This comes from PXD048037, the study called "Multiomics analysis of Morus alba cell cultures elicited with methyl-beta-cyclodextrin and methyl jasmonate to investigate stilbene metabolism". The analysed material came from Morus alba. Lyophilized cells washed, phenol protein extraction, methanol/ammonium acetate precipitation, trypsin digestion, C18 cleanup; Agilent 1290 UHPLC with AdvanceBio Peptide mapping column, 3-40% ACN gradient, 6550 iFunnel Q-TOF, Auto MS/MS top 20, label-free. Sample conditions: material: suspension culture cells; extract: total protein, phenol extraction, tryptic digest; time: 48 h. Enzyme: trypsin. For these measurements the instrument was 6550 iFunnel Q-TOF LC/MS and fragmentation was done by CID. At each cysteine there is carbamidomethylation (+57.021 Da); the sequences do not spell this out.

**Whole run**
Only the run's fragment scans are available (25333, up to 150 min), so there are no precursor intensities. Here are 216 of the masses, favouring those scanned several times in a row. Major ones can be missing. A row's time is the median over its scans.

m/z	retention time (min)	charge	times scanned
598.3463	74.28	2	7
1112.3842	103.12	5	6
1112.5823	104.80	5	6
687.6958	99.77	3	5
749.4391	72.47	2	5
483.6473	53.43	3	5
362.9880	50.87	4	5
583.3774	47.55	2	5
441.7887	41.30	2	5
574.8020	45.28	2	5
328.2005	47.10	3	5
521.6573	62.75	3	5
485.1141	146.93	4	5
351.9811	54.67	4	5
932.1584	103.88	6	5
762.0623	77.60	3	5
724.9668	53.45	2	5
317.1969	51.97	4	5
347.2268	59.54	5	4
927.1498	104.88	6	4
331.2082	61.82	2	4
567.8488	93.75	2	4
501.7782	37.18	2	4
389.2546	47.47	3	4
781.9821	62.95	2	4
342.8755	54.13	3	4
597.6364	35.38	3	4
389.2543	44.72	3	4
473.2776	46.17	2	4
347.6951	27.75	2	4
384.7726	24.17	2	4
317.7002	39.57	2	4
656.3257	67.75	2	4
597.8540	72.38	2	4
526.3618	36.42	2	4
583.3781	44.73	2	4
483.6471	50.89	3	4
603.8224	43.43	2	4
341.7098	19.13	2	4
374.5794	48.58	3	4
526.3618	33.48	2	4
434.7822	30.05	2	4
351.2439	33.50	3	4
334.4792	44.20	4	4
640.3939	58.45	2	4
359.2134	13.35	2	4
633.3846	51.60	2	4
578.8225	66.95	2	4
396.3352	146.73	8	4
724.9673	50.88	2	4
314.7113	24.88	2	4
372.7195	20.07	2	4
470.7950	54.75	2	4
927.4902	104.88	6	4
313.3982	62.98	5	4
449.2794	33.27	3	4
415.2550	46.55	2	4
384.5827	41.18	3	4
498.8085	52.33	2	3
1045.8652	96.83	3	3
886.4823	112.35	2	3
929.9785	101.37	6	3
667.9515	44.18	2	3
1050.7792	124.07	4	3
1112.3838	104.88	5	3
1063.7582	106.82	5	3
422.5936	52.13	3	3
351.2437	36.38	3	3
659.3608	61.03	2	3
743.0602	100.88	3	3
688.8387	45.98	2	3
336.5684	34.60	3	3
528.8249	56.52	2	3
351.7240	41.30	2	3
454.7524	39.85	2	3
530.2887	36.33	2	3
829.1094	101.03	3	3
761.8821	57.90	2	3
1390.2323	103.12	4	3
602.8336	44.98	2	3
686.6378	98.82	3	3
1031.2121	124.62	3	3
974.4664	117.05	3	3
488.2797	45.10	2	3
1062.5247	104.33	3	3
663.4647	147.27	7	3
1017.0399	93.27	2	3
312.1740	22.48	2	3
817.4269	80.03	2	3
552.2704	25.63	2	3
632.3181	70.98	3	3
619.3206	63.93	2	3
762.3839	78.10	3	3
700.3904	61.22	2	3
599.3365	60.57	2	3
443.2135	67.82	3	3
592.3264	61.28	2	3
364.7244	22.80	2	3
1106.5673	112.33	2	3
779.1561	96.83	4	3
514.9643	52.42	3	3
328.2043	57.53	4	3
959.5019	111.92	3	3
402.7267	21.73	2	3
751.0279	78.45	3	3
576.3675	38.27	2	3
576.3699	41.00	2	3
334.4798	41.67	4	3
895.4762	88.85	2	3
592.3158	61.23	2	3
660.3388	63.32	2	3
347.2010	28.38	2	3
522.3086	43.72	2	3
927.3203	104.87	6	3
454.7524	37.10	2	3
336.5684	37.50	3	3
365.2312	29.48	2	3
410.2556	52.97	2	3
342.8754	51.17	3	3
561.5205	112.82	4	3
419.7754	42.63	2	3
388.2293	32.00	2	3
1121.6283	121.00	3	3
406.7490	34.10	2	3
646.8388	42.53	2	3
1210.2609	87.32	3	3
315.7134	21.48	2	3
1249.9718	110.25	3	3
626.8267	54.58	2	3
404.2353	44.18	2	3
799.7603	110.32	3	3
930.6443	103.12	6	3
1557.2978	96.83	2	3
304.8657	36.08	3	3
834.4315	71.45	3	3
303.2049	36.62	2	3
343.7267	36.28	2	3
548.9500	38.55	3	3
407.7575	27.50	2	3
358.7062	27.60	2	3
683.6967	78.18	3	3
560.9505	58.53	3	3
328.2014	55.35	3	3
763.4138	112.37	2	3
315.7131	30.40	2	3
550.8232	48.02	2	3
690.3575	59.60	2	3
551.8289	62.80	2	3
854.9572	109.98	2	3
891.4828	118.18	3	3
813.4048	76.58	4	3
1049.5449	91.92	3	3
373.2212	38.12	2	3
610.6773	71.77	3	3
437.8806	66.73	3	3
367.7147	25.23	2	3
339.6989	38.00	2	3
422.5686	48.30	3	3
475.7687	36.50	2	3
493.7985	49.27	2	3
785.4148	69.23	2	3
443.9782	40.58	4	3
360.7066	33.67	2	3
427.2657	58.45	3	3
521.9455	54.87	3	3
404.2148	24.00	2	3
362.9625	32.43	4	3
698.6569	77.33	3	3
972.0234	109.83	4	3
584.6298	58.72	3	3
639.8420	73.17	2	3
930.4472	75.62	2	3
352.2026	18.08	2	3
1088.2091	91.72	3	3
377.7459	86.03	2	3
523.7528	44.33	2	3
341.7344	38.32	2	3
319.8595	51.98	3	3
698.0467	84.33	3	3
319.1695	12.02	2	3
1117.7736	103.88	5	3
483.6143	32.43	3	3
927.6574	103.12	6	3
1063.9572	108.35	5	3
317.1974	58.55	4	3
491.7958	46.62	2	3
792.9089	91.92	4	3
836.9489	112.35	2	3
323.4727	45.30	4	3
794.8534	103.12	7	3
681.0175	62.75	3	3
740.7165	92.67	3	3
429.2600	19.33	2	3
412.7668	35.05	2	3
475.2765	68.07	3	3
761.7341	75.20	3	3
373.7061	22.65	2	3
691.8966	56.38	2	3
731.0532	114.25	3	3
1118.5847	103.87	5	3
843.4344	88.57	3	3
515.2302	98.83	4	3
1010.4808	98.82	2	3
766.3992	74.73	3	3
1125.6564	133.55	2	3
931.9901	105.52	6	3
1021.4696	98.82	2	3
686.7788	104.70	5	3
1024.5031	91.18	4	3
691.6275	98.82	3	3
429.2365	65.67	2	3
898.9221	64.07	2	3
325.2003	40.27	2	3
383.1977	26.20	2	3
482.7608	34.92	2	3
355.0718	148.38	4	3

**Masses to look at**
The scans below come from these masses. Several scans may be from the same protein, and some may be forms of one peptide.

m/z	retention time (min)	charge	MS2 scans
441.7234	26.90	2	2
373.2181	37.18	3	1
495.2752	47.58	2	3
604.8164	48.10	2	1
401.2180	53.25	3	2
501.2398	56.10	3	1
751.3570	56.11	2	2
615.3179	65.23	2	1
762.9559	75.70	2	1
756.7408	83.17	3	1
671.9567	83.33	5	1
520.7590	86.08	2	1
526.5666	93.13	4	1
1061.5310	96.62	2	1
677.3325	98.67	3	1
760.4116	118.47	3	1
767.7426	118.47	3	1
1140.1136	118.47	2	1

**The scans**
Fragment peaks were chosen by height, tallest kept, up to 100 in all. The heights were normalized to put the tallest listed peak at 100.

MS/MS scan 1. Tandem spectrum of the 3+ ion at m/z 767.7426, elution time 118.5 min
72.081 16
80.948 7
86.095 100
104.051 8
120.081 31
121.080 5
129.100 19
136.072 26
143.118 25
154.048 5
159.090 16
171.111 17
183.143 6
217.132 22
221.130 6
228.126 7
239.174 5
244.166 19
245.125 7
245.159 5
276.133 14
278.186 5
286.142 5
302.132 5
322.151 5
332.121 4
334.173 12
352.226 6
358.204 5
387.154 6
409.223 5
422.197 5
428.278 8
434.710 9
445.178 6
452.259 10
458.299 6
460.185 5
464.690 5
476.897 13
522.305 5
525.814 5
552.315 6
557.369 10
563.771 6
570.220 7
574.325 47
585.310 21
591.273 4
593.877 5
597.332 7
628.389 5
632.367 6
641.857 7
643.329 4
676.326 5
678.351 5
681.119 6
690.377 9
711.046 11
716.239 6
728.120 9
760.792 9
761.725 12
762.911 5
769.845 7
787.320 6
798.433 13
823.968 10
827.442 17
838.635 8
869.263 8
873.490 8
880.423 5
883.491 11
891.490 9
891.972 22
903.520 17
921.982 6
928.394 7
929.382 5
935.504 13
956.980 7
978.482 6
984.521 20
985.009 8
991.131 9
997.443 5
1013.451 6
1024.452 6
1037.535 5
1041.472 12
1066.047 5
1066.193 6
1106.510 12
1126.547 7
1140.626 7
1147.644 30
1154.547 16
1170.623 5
Ranking:
  GIYWQEELIPFFQAVTLPK with a sodium ion in place of a proton (+21.982 Da) (unlocalised) (0.90)
Protein: UDP-arabinopyranose mutase (L484_007366, W9QXM6, Morus notabilis)
Fragment matches: 86.095 imm L/I, 574.325 y10(2+), 120.081 imm F, 1147.644 y10, 143.118 a2, 984.521 y16(2+), 244.166 y2, 827.442 y14(2+), 903.520 y8, 171.111 b2, 159.090 imm W, 1154.547 b9, 72.081 imm V, 276.133 FQ internal, 334.173 b3, 761.725 parent-18(3+), 1041.472 b8, 557.369 y5, 891.490 y15(2+), 928.394 b7, 1126.547 a9, 1024.452 b8-17, 458.299 y4, 762.911 y13(2+), 1066.047 y17(2+)

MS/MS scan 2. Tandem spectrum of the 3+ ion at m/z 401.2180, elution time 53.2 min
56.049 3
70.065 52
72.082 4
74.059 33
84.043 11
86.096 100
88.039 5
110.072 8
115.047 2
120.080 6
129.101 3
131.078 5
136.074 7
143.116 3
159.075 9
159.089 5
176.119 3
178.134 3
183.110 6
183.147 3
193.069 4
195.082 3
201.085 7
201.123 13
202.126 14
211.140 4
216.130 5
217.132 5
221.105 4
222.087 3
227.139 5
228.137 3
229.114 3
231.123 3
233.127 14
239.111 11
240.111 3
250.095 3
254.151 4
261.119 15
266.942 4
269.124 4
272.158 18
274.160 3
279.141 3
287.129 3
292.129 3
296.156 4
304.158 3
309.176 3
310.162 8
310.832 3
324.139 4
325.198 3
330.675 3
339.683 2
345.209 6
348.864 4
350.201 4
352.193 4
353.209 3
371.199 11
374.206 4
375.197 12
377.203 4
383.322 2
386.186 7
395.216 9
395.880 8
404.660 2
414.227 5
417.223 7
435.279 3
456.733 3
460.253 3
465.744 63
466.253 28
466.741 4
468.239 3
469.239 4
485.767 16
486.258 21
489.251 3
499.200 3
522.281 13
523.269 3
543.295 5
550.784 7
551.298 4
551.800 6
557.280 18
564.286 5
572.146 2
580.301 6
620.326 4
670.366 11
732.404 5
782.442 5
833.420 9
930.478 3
Ranking:
  TGLPYIWHSK (0.99)
Protein: UDP-arabinopyranose mutase (L484_007366, W9QXM6, Morus notabilis)
Fragment matches: 86.096 imm L/I, 465.744 y7(2+), 70.065 imm P, 74.059 y1(2+), 557.280 y4, 272.158 b3, 261.119 PY internal, 233.127 PY-28 internal, 522.281 y8(2+), 371.199 y3, 670.366 y5, 833.420 y6, 395.216 parent-18(3+), 159.075 b2, 110.072 imm H, 136.074 imm Y, 417.223 y6(2+), 550.784 y9(2+), 131.078 a2, 159.089 imm W, 216.130 y2-18, 374.206 LPY internal, 254.151 b3-18, 211.140 LP internal, 129.101 y1-18, 310.832 y7(3+), 456.733 y7-18(2+), 183.147 LP-28 internal, 279.141 y4(2+), 930.478 y7

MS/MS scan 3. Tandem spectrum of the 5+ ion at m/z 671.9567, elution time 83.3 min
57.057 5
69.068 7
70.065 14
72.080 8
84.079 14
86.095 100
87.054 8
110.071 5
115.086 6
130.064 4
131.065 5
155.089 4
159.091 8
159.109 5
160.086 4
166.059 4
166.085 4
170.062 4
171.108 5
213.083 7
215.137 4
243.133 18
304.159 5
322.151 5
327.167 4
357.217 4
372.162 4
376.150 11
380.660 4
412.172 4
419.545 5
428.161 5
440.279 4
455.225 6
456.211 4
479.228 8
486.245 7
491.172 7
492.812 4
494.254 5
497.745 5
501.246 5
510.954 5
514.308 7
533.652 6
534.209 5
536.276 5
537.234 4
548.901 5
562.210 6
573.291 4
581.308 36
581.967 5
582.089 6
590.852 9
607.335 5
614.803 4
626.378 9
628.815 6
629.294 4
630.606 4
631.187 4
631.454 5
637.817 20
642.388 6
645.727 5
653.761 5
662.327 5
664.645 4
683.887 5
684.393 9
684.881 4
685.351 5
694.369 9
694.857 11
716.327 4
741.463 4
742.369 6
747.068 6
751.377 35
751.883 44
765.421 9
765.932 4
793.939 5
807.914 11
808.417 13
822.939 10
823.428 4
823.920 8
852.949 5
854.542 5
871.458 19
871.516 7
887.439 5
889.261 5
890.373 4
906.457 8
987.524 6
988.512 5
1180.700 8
Ranking:
  EGVHTAVSHGLWLNIPDYDAPTQLVKPLER (0.90)
Protein: a variant or close relative of UDP-arabinopyranose mutase (L484_007366, W9QXM6, Morus notabilis)
Fragment matches: 86.095 imm L/I, 751.883 b14(2+) 13C, 581.308 y15(3+), 751.377 b14(2+), 637.817 b12(2+), 871.458 y15(2+), 243.133 LE internal, 70.065 imm P, 808.417 b15(2+) 13C, 376.150 PDY internal, 807.914 b15(2+), 822.939 y14(2+), 694.369 b13(2+), 626.378 y11(2+), 765.421 y13(2+), 590.852 y10(2+), 1180.700 y10, 72.080 imm V, 479.228 b10-18(2+), 159.091 imm W, 87.054 imm N, 514.308 y4, 628.815 b12-18(2+), 562.210 PDYDA internal, 642.388 y5, 742.369 b14-18(2+), 685.351 b13-18(2+), 854.542 y7, 304.159 y2, 683.887 y12(2+), 494.254 HGLW internal, 110.071 imm H, 215.137 LE-28 internal, 327.167 PTQ internal, 741.463 y6

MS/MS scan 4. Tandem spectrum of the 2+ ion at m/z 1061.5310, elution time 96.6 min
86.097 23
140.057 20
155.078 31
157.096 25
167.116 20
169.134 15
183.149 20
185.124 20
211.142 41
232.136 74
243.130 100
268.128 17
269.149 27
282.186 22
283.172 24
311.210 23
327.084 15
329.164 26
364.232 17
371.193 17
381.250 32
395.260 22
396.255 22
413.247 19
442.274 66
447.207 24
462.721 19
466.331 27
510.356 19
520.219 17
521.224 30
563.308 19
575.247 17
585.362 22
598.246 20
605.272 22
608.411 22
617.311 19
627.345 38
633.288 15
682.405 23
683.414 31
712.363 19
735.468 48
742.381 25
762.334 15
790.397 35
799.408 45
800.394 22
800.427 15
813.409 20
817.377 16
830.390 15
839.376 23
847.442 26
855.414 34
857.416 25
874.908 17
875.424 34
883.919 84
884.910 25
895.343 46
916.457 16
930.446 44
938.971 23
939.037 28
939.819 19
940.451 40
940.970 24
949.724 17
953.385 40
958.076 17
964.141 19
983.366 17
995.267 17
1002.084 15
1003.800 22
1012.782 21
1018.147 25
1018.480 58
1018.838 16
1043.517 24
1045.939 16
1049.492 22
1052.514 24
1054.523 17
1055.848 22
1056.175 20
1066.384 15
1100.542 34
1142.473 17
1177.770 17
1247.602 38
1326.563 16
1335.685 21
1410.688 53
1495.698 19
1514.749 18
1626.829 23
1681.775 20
Ranking:
  ELIGPAMYFGLMGDGQPIGR (0.99)
Protein: UDP-arabinopyranose mutase (L484_007366, W9QXM6, Morus notabilis)
Fragment matches: 243.130 b2, 883.919 y17(2+), 232.136 y2, 442.274 y4, 1410.688 y13, 799.408 y8, 930.446 y9, 940.451 y18(2+), 1247.602 y12, 627.345 y6, 855.414 y16(2+), 875.424 b8, 1100.542 y11, 742.381 y7, 857.416 b8-18, 1052.514 parent-18(2+), 1043.517 y10, 86.097 imm L/I, 1495.698 b14, 563.308 b6-18, 413.247 b4, 712.363 b7, 874.908 y17-18(2+)

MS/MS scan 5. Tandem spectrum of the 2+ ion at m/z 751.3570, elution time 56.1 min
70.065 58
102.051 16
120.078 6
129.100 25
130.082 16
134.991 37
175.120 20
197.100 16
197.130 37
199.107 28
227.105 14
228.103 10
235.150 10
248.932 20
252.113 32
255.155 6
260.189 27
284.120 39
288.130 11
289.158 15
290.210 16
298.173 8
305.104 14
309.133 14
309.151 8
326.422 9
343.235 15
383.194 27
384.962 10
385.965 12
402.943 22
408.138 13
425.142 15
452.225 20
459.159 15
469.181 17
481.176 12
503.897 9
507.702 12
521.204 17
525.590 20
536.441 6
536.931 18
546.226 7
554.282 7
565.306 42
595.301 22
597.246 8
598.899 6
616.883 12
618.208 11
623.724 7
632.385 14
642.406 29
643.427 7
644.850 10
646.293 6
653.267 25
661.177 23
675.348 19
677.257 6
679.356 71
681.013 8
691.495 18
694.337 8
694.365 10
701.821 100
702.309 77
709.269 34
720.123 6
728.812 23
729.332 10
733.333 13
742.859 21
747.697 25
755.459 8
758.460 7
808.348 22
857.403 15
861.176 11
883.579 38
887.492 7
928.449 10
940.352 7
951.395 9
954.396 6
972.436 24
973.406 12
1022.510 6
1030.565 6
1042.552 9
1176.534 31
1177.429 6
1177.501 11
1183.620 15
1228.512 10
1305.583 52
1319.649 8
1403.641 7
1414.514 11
Ranking:
  VPEGFDYELYNR (0.99)
Protein: UDP-arabinopyranose mutase (L484_007366, W9QXM6, Morus notabilis)
Fragment matches: 701.821 y11(2+), 70.065 imm P, 1305.583 y10, 565.306 y4, 197.130 b2, 1176.534 y9, 383.194 b4, 972.436 y7, 808.348 b7, 175.120 y1, 452.225 y3, 857.403 y6, 289.158 y2, 408.138 DYE internal, 694.365 y5, 298.173 a3

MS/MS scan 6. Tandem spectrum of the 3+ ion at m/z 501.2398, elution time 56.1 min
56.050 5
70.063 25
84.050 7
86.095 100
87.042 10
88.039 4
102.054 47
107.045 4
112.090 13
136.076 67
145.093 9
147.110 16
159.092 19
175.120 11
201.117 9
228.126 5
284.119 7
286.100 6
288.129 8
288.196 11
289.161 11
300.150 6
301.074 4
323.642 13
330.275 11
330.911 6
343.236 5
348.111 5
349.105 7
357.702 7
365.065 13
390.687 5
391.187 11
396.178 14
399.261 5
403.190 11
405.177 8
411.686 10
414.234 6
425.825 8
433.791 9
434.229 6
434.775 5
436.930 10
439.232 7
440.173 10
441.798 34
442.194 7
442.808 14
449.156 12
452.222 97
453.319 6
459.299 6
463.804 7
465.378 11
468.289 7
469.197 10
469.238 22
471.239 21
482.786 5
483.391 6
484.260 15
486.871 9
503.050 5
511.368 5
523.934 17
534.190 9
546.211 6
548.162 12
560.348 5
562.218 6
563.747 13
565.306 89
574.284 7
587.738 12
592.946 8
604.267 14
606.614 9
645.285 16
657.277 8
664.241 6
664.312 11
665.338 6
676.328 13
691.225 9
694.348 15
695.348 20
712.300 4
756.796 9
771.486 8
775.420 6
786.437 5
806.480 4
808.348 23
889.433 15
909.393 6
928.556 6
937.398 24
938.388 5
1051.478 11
The same neutral mass as scan 5, in a different charge state and at about the same time. The peaks in common include scan 5's b7, y1, y2, y3, y4 and y5.
Ranking:
  VPEGFDYELYNR (0.98)
Protein: UDP-arabinopyranose mutase (L484_007366, W9QXM6, Morus notabilis)
Fragment matches: 86.095 imm L/I, 452.222 y3, 565.306 y4, 136.076 imm Y, 102.054 imm E, 70.063 imm P, 937.398 b8, 808.348 b7, 645.285 b6, 694.348 y5, 175.120 y1, 289.161 y2, 909.393 a8, 88.039 imm D

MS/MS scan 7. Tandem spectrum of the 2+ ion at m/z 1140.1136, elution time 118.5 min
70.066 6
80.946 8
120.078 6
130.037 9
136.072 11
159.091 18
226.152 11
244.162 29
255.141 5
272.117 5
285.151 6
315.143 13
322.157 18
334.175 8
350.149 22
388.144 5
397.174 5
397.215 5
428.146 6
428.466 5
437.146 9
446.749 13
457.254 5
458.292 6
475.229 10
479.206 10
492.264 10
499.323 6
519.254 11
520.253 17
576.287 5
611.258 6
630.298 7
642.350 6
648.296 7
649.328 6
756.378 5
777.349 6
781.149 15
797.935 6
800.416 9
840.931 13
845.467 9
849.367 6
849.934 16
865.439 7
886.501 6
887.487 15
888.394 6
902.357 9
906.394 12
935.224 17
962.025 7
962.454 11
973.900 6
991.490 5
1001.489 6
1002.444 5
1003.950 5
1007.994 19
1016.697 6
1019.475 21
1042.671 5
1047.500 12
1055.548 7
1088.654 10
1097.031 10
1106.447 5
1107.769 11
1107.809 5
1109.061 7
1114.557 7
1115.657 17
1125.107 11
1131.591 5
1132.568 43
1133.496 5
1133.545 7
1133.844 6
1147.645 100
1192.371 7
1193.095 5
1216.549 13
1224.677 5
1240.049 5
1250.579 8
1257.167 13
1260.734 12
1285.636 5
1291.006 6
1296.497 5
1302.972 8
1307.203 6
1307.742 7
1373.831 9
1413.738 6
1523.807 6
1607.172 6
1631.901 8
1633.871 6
Relative to scan 1, this peptide measures about 21.99 Da lighter. The peaks in common include scan 1's b3, y2, y4 and y10. Moved by the same mass: scan 1's b7 to 906.394, b8 to 1019.475, b9 to 1132.568.
Ranking:
  GIYWQEELIPFFQAVTLPK (0.99)
Protein: UDP-arabinopyranose mutase (L484_007366, W9QXM6, Morus notabilis)
Fragment matches: 1147.645 y10, 1132.568 b9, 244.162 y2, 1019.475 b8, 159.091 imm W, 520.253 b4, 1260.734 y11, 906.394 b7, 226.152 y2-18, 1373.831 y12, 334.175 b3, 1631.901 y14, 630.298 b5-18, 1114.557 b9-18, 120.078 imm F, 70.066 imm P, 1001.489 b8-18, 777.349 b6, 458.292 y4, 886.501 y8-17, 888.394 b7-18, 1002.444 b8-17, 1131.591 parent-17(2+)

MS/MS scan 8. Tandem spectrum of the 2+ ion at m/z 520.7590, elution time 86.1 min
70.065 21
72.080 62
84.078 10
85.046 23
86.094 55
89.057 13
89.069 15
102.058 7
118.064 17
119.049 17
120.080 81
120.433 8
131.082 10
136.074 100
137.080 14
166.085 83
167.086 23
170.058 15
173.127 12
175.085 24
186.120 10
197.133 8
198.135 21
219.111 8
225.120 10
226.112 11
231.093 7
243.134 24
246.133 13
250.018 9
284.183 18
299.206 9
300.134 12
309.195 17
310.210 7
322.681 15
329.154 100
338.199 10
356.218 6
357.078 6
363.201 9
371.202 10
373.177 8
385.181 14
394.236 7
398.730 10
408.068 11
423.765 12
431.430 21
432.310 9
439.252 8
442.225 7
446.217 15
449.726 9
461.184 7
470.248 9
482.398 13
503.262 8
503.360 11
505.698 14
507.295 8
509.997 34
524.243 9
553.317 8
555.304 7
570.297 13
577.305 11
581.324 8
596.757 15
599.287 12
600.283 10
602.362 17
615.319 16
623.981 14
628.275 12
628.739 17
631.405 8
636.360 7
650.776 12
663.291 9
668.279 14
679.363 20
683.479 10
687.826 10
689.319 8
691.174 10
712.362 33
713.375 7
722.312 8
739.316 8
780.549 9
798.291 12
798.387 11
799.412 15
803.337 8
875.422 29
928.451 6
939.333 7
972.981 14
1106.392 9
Compared with scan 4, the neutral mass is about 1081.54 Da lighter. Shared peaks include scan 4's b2, b7 and b8.
Ranking:
  ELIGPAMYF (0.98)
Protein: UDP-arabinopyranose mutase (L484_007366, W9QXM6, Morus notabilis)
Fragment matches: 136.074 imm Y, 329.154 y2, 166.085 y1, 120.080 imm F, 86.094 imm L/I, 712.362 b7, 875.422 b8, 243.134 b2, 70.065 imm P, 300.134 PAM internal, 628.275 y5, 798.387 y7, 225.120 b2-18, 581.324 b6, 356.218 b3

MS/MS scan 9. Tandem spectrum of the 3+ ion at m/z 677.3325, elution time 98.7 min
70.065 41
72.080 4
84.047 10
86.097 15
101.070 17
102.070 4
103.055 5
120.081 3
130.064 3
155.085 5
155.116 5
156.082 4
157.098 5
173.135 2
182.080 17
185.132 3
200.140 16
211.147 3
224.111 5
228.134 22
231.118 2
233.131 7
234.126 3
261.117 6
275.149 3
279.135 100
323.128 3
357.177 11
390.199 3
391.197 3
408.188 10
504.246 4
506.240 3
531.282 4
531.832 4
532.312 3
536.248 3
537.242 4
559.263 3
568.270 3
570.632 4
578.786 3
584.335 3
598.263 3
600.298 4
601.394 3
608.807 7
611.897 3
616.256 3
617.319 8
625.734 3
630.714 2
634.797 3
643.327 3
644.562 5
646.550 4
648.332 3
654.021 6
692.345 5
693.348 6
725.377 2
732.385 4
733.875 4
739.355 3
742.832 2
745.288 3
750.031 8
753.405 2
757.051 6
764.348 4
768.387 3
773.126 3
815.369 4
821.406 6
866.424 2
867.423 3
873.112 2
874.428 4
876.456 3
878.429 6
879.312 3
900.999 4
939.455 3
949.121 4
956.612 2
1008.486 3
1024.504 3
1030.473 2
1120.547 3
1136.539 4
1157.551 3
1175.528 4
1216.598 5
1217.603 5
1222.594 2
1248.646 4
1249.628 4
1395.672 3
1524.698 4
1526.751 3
Ranking:
  NLEFLEQWRPYFQPY (0.99)
Protein: UDP-arabinopyranose mutase (L484_007366, W9QXM6, Morus notabilis)
Fragment matches: 279.135 y2, 70.065 imm P, 228.134 b2, 101.070 imm Q, 182.080 y1, 200.140 a2, 86.097 imm L/I, 357.177 b3, 617.319 b5, 608.807 b9(2+), 1217.603 b9 13C, 1216.598 b9, 504.246 b4, 537.242 y4-17, 874.428 b7, 600.298 b5-17, 536.248 y4-18, 120.081 imm F, 648.332 b10-18(2+), 867.423 b13-18(2+), 578.786 y8(2+), 1526.751 y11, 390.199 LEF internal, 1395.672 y10-18

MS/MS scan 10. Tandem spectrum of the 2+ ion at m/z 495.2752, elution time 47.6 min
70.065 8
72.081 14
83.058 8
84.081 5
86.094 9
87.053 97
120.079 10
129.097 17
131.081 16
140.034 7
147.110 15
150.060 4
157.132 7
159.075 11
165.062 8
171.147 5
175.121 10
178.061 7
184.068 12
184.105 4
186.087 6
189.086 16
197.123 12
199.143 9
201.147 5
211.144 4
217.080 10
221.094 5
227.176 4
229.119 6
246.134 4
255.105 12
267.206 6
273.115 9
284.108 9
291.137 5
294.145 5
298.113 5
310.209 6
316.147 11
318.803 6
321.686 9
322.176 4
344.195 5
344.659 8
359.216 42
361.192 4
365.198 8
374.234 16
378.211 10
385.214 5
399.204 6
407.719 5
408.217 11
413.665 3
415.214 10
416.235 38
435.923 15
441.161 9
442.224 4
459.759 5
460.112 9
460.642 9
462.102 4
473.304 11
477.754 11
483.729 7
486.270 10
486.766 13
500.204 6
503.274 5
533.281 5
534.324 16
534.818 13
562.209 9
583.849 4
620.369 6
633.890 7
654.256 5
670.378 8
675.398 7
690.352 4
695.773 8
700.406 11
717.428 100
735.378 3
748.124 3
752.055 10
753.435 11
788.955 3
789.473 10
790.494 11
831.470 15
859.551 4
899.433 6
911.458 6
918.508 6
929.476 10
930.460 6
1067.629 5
Ranking:
  ASNPFVNLK (0.99)
Protein: UDP-arabinopyranose mutase (L484_007366, W9QXM6, Morus notabilis)
Fragment matches: 717.428 y6, 87.053 imm N, 359.216 y6(2+), 416.235 y7(2+), 374.234 y3, 131.081 a2, 831.470 y7, 147.110 y1, 72.081 imm V, 486.766 parent-17(2+), 255.105 b3-18, 700.406 y6-17, 159.075 b2, 473.304 y4, 120.079 imm F, 486.270 parent-18(2+), 273.115 b3, 86.094 imm L/I, 70.065 imm P, 620.369 y5, 500.204 b5-17, 918.508 y8, 84.081 imm K-17, 459.759 y8(2+), 344.195 PFV internal, 407.719 y7-17(2+)

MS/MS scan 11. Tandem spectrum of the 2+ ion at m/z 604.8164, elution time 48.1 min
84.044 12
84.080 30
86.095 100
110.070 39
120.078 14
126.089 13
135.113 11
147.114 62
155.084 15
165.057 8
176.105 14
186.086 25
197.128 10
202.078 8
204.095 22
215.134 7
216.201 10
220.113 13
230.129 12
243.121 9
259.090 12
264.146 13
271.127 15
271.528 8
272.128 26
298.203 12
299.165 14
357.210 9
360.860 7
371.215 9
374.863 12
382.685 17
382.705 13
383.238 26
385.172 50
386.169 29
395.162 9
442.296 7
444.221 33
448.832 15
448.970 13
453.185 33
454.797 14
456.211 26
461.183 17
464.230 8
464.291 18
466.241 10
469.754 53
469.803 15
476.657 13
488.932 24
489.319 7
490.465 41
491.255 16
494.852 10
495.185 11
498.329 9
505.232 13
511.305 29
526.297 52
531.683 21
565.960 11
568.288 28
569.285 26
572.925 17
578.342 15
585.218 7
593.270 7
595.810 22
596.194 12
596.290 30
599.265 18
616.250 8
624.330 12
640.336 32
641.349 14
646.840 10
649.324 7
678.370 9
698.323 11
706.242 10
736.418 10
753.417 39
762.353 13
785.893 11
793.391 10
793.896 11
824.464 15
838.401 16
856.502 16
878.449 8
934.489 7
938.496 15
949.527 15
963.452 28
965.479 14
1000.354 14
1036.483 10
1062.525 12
Ranking:
  [Formyl]-EINALEQHVK (0.90)
Protein: UDP-arabinopyranose mutase (L484_007366, W9QXM6, Morus notabilis)
Fragment matches: 86.095 imm L/I, 147.114 y1, 469.754 y8(2+), 526.297 y9(2+), 385.172 b3, 753.417 y6, 110.070 imm H, 640.336 y5, 84.080 imm K-17, 511.305 y4, 963.452 b8, 383.238 y3, 569.285 b5, 456.211 b4, 595.810 parent-18(2+), 271.127 b2, 824.464 y7, 938.496 y8, 1062.525 b9, 84.044 imm E-18, 698.323 b6

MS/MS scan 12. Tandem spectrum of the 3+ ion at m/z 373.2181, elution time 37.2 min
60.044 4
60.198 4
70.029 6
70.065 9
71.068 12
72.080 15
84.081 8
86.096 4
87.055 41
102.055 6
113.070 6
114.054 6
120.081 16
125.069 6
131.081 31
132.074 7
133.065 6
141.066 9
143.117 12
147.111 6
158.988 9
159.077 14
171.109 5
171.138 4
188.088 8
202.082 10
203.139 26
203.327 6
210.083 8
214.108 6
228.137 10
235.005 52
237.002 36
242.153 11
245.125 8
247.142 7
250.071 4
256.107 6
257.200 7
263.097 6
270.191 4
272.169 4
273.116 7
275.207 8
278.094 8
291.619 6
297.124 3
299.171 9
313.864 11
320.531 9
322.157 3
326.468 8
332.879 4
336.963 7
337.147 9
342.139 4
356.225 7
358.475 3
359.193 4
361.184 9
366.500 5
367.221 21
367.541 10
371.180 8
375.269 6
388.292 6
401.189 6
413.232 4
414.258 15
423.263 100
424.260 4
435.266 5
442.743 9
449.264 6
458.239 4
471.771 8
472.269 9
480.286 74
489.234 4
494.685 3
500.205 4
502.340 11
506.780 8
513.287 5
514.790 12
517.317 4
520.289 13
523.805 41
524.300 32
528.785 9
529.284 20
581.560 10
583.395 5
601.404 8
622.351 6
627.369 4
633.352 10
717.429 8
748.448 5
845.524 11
Against scan 10, the neutral mass is about 128.10 Da heavier. Shared peaks include that scan's b2, b3 and y1. Shifted by that mass, divided by the ion's charge: scan 10's y3 to 502.340 (y4 here), y4 to 601.404 (y5 here), y6 to 845.524 (y7 here), y6(2+) to 423.263 (y7(2+) here), y7(2+) to 480.286 (y8(2+) here).
Ranking:
  ASNPFVNLKK (0.99)
Protein: UDP-arabinopyranose mutase (L484_007366, W9QXM6, Morus notabilis)
Fragment matches: 423.263 y7(2+), 480.286 y8(2+), 87.055 imm N, 523.805 y9(2+), 131.081 a2, 120.081 imm F, 72.080 imm V, 159.077 b2, 502.340 y4, 845.524 y7, 367.541 parent-17(3+), 141.066 b2-18, 361.184 FVN internal, 70.065 imm P, 84.081 imm K-17, 275.207 y2, 245.125 a3, 601.404 y5, 471.771 y8-17(2+), 273.116 b3, 388.292 y3, 147.111 y1, 458.239 NPFV internal, 86.096 imm L/I, 60.044 imm S

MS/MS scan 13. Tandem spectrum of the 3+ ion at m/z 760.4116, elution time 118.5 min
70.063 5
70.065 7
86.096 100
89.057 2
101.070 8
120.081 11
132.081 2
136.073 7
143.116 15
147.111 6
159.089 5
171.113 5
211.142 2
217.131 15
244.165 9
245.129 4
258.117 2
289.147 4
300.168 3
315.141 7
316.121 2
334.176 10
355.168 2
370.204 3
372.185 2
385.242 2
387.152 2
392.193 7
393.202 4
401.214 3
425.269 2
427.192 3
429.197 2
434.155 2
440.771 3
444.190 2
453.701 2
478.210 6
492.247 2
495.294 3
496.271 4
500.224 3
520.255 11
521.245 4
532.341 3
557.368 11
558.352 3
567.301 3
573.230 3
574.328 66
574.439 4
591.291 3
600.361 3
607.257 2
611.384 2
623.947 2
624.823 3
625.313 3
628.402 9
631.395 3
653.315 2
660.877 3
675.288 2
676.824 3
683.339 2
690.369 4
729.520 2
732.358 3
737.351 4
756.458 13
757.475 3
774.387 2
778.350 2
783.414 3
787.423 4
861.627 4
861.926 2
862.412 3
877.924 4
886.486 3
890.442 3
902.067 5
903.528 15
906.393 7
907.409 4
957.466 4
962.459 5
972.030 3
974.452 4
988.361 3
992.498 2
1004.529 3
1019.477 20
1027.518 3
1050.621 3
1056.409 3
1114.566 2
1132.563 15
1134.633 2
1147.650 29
The same neutral mass as scan 7, at another charge and at about the same time. The peaks in common include scan 7's b3, b4, b7, b8, b9, y2 and y10.
Ranking:
  GIYWQEELIPFFQAVTLPK (0.99)
Protein: UDP-arabinopyranose mutase (L484_007366, W9QXM6, Morus notabilis)
Fragment matches: 86.096 imm L/I, 574.328 y10(2+), 1147.650 y10, 1019.477 b8, 903.528 y8, 1132.563 b9, 143.116 a2, 217.131 PF-28 internal, 756.458 y7, 557.368 y5, 520.255 b4, 120.081 imm F, 334.176 b3, 244.165 y2, 628.402 y6, 101.070 imm Q, 70.065 imm P, 136.073 imm Y, 392.193 PFF internal, 906.393 b7, 478.210 YWQ internal, 147.111 y1, 159.089 imm W, 171.113 b2, 245.129 PF internal, 573.230 WQEE internal, 591.291 IYWQ internal, 1114.566 b9-18, 211.142 IP internal, 385.242 AVTL internal, 387.152 QEE internal, 444.190 WQE internal

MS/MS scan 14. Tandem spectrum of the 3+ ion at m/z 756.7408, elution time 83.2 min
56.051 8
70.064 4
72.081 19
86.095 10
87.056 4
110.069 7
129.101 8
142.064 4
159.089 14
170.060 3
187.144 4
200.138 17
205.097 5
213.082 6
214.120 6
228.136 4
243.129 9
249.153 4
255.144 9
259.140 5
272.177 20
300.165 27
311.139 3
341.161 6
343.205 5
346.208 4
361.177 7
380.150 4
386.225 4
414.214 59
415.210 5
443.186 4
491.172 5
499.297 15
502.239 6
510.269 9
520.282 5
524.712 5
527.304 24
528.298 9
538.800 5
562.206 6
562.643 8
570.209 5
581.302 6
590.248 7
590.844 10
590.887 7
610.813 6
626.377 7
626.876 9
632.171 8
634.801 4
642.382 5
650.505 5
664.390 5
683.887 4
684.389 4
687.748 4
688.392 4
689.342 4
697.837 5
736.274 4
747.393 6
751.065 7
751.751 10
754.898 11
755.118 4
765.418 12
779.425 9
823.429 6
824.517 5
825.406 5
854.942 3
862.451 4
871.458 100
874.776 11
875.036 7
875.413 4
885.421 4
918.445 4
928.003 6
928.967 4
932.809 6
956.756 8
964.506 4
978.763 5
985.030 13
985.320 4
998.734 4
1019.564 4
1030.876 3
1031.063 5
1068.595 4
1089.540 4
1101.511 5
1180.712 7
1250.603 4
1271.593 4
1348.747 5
Compared with scan 3, the neutral mass is about 1087.55 Da lighter. Recurring here: that scan's y5, y10, y10(2+), y11(2+), y12(2+), y13(2+) and y15(2+).
Ranking:
  WLNIPDYDAPTQLVKPLER (0.90)
Protein: UDP-arabinopyranose mutase (L484_007366, W9QXM6, Morus notabilis)
Fragment matches: 871.458 y15(2+), 414.214 b3, 300.165 b2, 527.304 b4, 272.177 a2, 72.081 imm V, 200.138 LN-28 internal, 159.089 imm W, 985.030 y17(2+), 765.418 y13(2+), 86.095 imm L/I, 590.844 y10(2+), 626.876 y11(2+) 13C, 510.269 b4-17, 626.377 y11(2+), 751.065 parent-17(3+), 1180.712 y10, 928.003 y16(2+), 1348.747 y12-18, 642.382 y5, 87.056 imm N, 862.451 y15-18(2+), 386.225 a3, 228.136 LN internal, 684.389 y12(2+) 13C, 70.064 imm P, 683.887 y12(2+), 885.421 b7-17

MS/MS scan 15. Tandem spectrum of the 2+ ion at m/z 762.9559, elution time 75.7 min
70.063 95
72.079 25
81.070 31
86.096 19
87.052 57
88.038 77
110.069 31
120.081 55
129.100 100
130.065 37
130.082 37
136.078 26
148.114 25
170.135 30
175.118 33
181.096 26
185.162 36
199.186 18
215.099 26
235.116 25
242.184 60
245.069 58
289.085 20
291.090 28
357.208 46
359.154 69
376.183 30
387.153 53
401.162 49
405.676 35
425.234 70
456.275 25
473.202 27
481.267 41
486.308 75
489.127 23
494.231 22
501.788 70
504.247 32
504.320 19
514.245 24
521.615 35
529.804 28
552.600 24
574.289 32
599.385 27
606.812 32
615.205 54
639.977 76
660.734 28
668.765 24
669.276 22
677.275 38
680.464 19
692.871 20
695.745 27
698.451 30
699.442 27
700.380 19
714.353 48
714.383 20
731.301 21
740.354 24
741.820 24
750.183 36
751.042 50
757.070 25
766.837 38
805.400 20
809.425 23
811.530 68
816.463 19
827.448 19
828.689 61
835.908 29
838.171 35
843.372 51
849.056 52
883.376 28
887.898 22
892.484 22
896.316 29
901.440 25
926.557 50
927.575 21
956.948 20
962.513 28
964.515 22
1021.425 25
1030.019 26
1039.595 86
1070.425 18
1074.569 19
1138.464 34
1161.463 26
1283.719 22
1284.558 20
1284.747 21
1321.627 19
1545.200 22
Ranking:
  LKDELDIVIPTIR (0.99)
Protein: UDP-arabinopyranose mutase (L484_007366, W9QXM6, Morus notabilis)
Fragment matches: 70.063 imm P, 1039.595 b9, 88.038 imm D, 486.308 y4, 811.530 y7, 242.184 b2, 926.557 y8, 714.353 b6, 357.208 b3, 175.118 y1, 698.451 y6, 599.385 y5, 72.079 imm V, 809.425 b7-18, 1283.719 y11, 86.096 imm L/I, 827.448 b7

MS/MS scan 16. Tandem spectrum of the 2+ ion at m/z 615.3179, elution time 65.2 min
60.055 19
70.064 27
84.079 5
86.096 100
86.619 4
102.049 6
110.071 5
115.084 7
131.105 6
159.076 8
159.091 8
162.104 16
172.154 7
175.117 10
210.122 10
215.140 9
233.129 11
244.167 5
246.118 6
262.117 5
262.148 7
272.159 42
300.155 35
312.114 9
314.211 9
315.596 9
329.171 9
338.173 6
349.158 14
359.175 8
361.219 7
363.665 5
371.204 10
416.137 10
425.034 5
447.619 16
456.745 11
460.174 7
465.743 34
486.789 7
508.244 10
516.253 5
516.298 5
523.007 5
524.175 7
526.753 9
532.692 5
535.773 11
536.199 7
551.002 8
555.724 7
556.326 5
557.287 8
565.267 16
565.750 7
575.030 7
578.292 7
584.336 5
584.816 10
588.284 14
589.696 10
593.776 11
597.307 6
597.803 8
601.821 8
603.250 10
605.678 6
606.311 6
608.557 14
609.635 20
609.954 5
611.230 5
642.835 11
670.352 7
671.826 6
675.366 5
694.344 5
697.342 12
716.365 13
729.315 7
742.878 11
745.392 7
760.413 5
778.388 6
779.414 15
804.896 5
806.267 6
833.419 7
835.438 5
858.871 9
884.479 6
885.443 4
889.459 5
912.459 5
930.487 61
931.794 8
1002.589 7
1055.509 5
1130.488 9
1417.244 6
Ranking: no confident match

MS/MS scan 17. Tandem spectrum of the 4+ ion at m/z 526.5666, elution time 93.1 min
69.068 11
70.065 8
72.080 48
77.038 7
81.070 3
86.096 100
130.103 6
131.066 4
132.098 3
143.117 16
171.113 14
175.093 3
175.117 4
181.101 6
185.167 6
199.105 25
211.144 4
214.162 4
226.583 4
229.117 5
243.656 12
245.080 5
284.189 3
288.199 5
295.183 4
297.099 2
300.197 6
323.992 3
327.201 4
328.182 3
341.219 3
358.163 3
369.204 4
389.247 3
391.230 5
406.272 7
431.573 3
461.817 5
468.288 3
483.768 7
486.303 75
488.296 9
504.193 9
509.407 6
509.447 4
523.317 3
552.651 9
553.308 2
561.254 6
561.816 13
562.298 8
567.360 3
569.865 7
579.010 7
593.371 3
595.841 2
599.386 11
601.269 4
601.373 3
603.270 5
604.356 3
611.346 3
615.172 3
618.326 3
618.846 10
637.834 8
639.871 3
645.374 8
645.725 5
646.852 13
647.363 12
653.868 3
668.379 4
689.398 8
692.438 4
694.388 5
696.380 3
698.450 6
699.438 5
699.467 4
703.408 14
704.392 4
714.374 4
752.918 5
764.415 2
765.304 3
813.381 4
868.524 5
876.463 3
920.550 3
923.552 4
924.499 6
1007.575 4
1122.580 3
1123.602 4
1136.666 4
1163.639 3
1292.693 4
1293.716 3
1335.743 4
Against scan 15, this peptide measures about 578.34 Da heavier. The peaks in common include scan 15's y1, y4, y5 and y6. Shifted by that mass: scan 15's b6 to 1292.693 (b12 here).
Ranking:
  VAPTPLLKDELDIVIPTIR (0.99)
Protein: UDP-arabinopyranose mutase (L484_007366, W9QXM6, Morus notabilis)
Fragment matches: 86.096 imm L/I, 486.303 y4, 72.080 imm V, 143.117 a2, 703.408 b13(2+), 171.113 b2, 646.852 b12(2+), 243.656 y4(2+), 599.386 y5, 70.065 imm P, 579.010 y15(3+), 406.272 y7(2+), 300.197 y5(2+), 698.450 y6, 694.388 b13-18(2+), 288.199 y2, 229.117 LD internal, 1292.693 b12, 211.144 PL internal, 175.117 y1, 692.438 b7, 468.288 b9(2+), 389.247 y3, 341.219 y6-17(2+)

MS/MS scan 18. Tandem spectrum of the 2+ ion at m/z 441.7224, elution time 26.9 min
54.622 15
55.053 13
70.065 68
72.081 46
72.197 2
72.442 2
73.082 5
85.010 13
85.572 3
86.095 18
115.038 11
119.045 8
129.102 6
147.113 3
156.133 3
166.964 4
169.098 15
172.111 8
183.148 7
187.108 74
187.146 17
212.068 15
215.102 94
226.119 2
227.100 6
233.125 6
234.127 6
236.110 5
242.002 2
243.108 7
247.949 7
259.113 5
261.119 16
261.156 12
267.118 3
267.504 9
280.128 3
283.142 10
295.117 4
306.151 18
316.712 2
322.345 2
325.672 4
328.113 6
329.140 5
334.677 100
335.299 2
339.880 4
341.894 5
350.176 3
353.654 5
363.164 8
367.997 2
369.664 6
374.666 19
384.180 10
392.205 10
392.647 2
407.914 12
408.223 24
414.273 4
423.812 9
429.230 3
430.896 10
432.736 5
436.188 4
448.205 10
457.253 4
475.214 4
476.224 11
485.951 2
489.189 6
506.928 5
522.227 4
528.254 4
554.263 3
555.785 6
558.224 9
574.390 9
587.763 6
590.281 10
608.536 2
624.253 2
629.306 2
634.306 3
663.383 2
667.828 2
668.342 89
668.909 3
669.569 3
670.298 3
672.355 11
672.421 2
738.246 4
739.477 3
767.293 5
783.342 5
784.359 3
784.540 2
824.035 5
Ranking:
  VDPYFNK (0.60)
Protein: a variant or close relative of UDP-arabinopyranose mutase (L484_007366, W9QXM6, Morus notabilis), if the peptide is right
Fragment matches: 334.677 y5(2+), 215.102 b2, 668.342 y5, 187.108 a2, 70.065 imm P, 72.081 imm V, 408.223 y3, 261.156 y2, 129.102 y1-18, 475.214 b4, 554.263 y4-17, 147.113 y1

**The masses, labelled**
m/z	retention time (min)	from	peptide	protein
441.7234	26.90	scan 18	VDPYFNK (uncertain)	a variant or close relative of UDP-arabinopyranose mutase (W9QXM6), if the peptide is right
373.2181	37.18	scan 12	ASNPFVNLKK	UDP-arabinopyranose mutase (W9QXM6)
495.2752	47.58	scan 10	ASNPFVNLK	UDP-arabinopyranose mutase (W9QXM6)
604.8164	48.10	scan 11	[Formyl]-EINALEQHVK	UDP-arabinopyranose mutase (W9QXM6)
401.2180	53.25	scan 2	TGLPYIWHSK	UDP-arabinopyranose mutase (W9QXM6)
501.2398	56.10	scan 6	VPEGFDYELYNR	UDP-arabinopyranose mutase (W9QXM6)
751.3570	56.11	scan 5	VPEGFDYELYNR	UDP-arabinopyranose mutase (W9QXM6)
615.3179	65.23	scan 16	unlabelled	-
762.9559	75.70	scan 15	LKDELDIVIPTIR	UDP-arabinopyranose mutase (W9QXM6)
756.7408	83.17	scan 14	WLNIPDYDAPTQLVKPLER	UDP-arabinopyranose mutase (W9QXM6)
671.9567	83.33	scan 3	EGVHTAVSHGLWLNIPDYDAPTQLVKPLER	a variant or close relative of UDP-arabinopyranose mutase (W9QXM6)
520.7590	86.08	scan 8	ELIGPAMYF	UDP-arabinopyranose mutase (W9QXM6)
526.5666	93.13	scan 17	VAPTPLLKDELDIVIPTIR	UDP-arabinopyranose mutase (W9QXM6)
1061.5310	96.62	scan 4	ELIGPAMYFGLMGDGQPIGR	UDP-arabinopyranose mutase (W9QXM6)
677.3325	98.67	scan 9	NLEFLEQWRPYFQPY	UDP-arabinopyranose mutase (W9QXM6)
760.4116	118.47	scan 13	GIYWQEELIPFFQAVTLPK	UDP-arabinopyranose mutase (W9QXM6)
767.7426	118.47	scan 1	GIYWQEELIPFFQAVTLPK + a sodium ion in place of a proton (+21.982 Da) (site open)	UDP-arabinopyranose mutase (W9QXM6)
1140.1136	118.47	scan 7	GIYWQEELIPFFQAVTLPK	UDP-arabinopyranose mutase (W9QXM6)

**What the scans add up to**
- Scans 1, 2, 3, 4, 5, 6, 7, 8, 9, 10, 11, 12, 13, 14, 15 and 17: 13 peptides of UDP-arabinopyranose mutase (L484_007366, W9QXM6, Morus notabilis) or of its close relatives. Scan 18 may belong here too.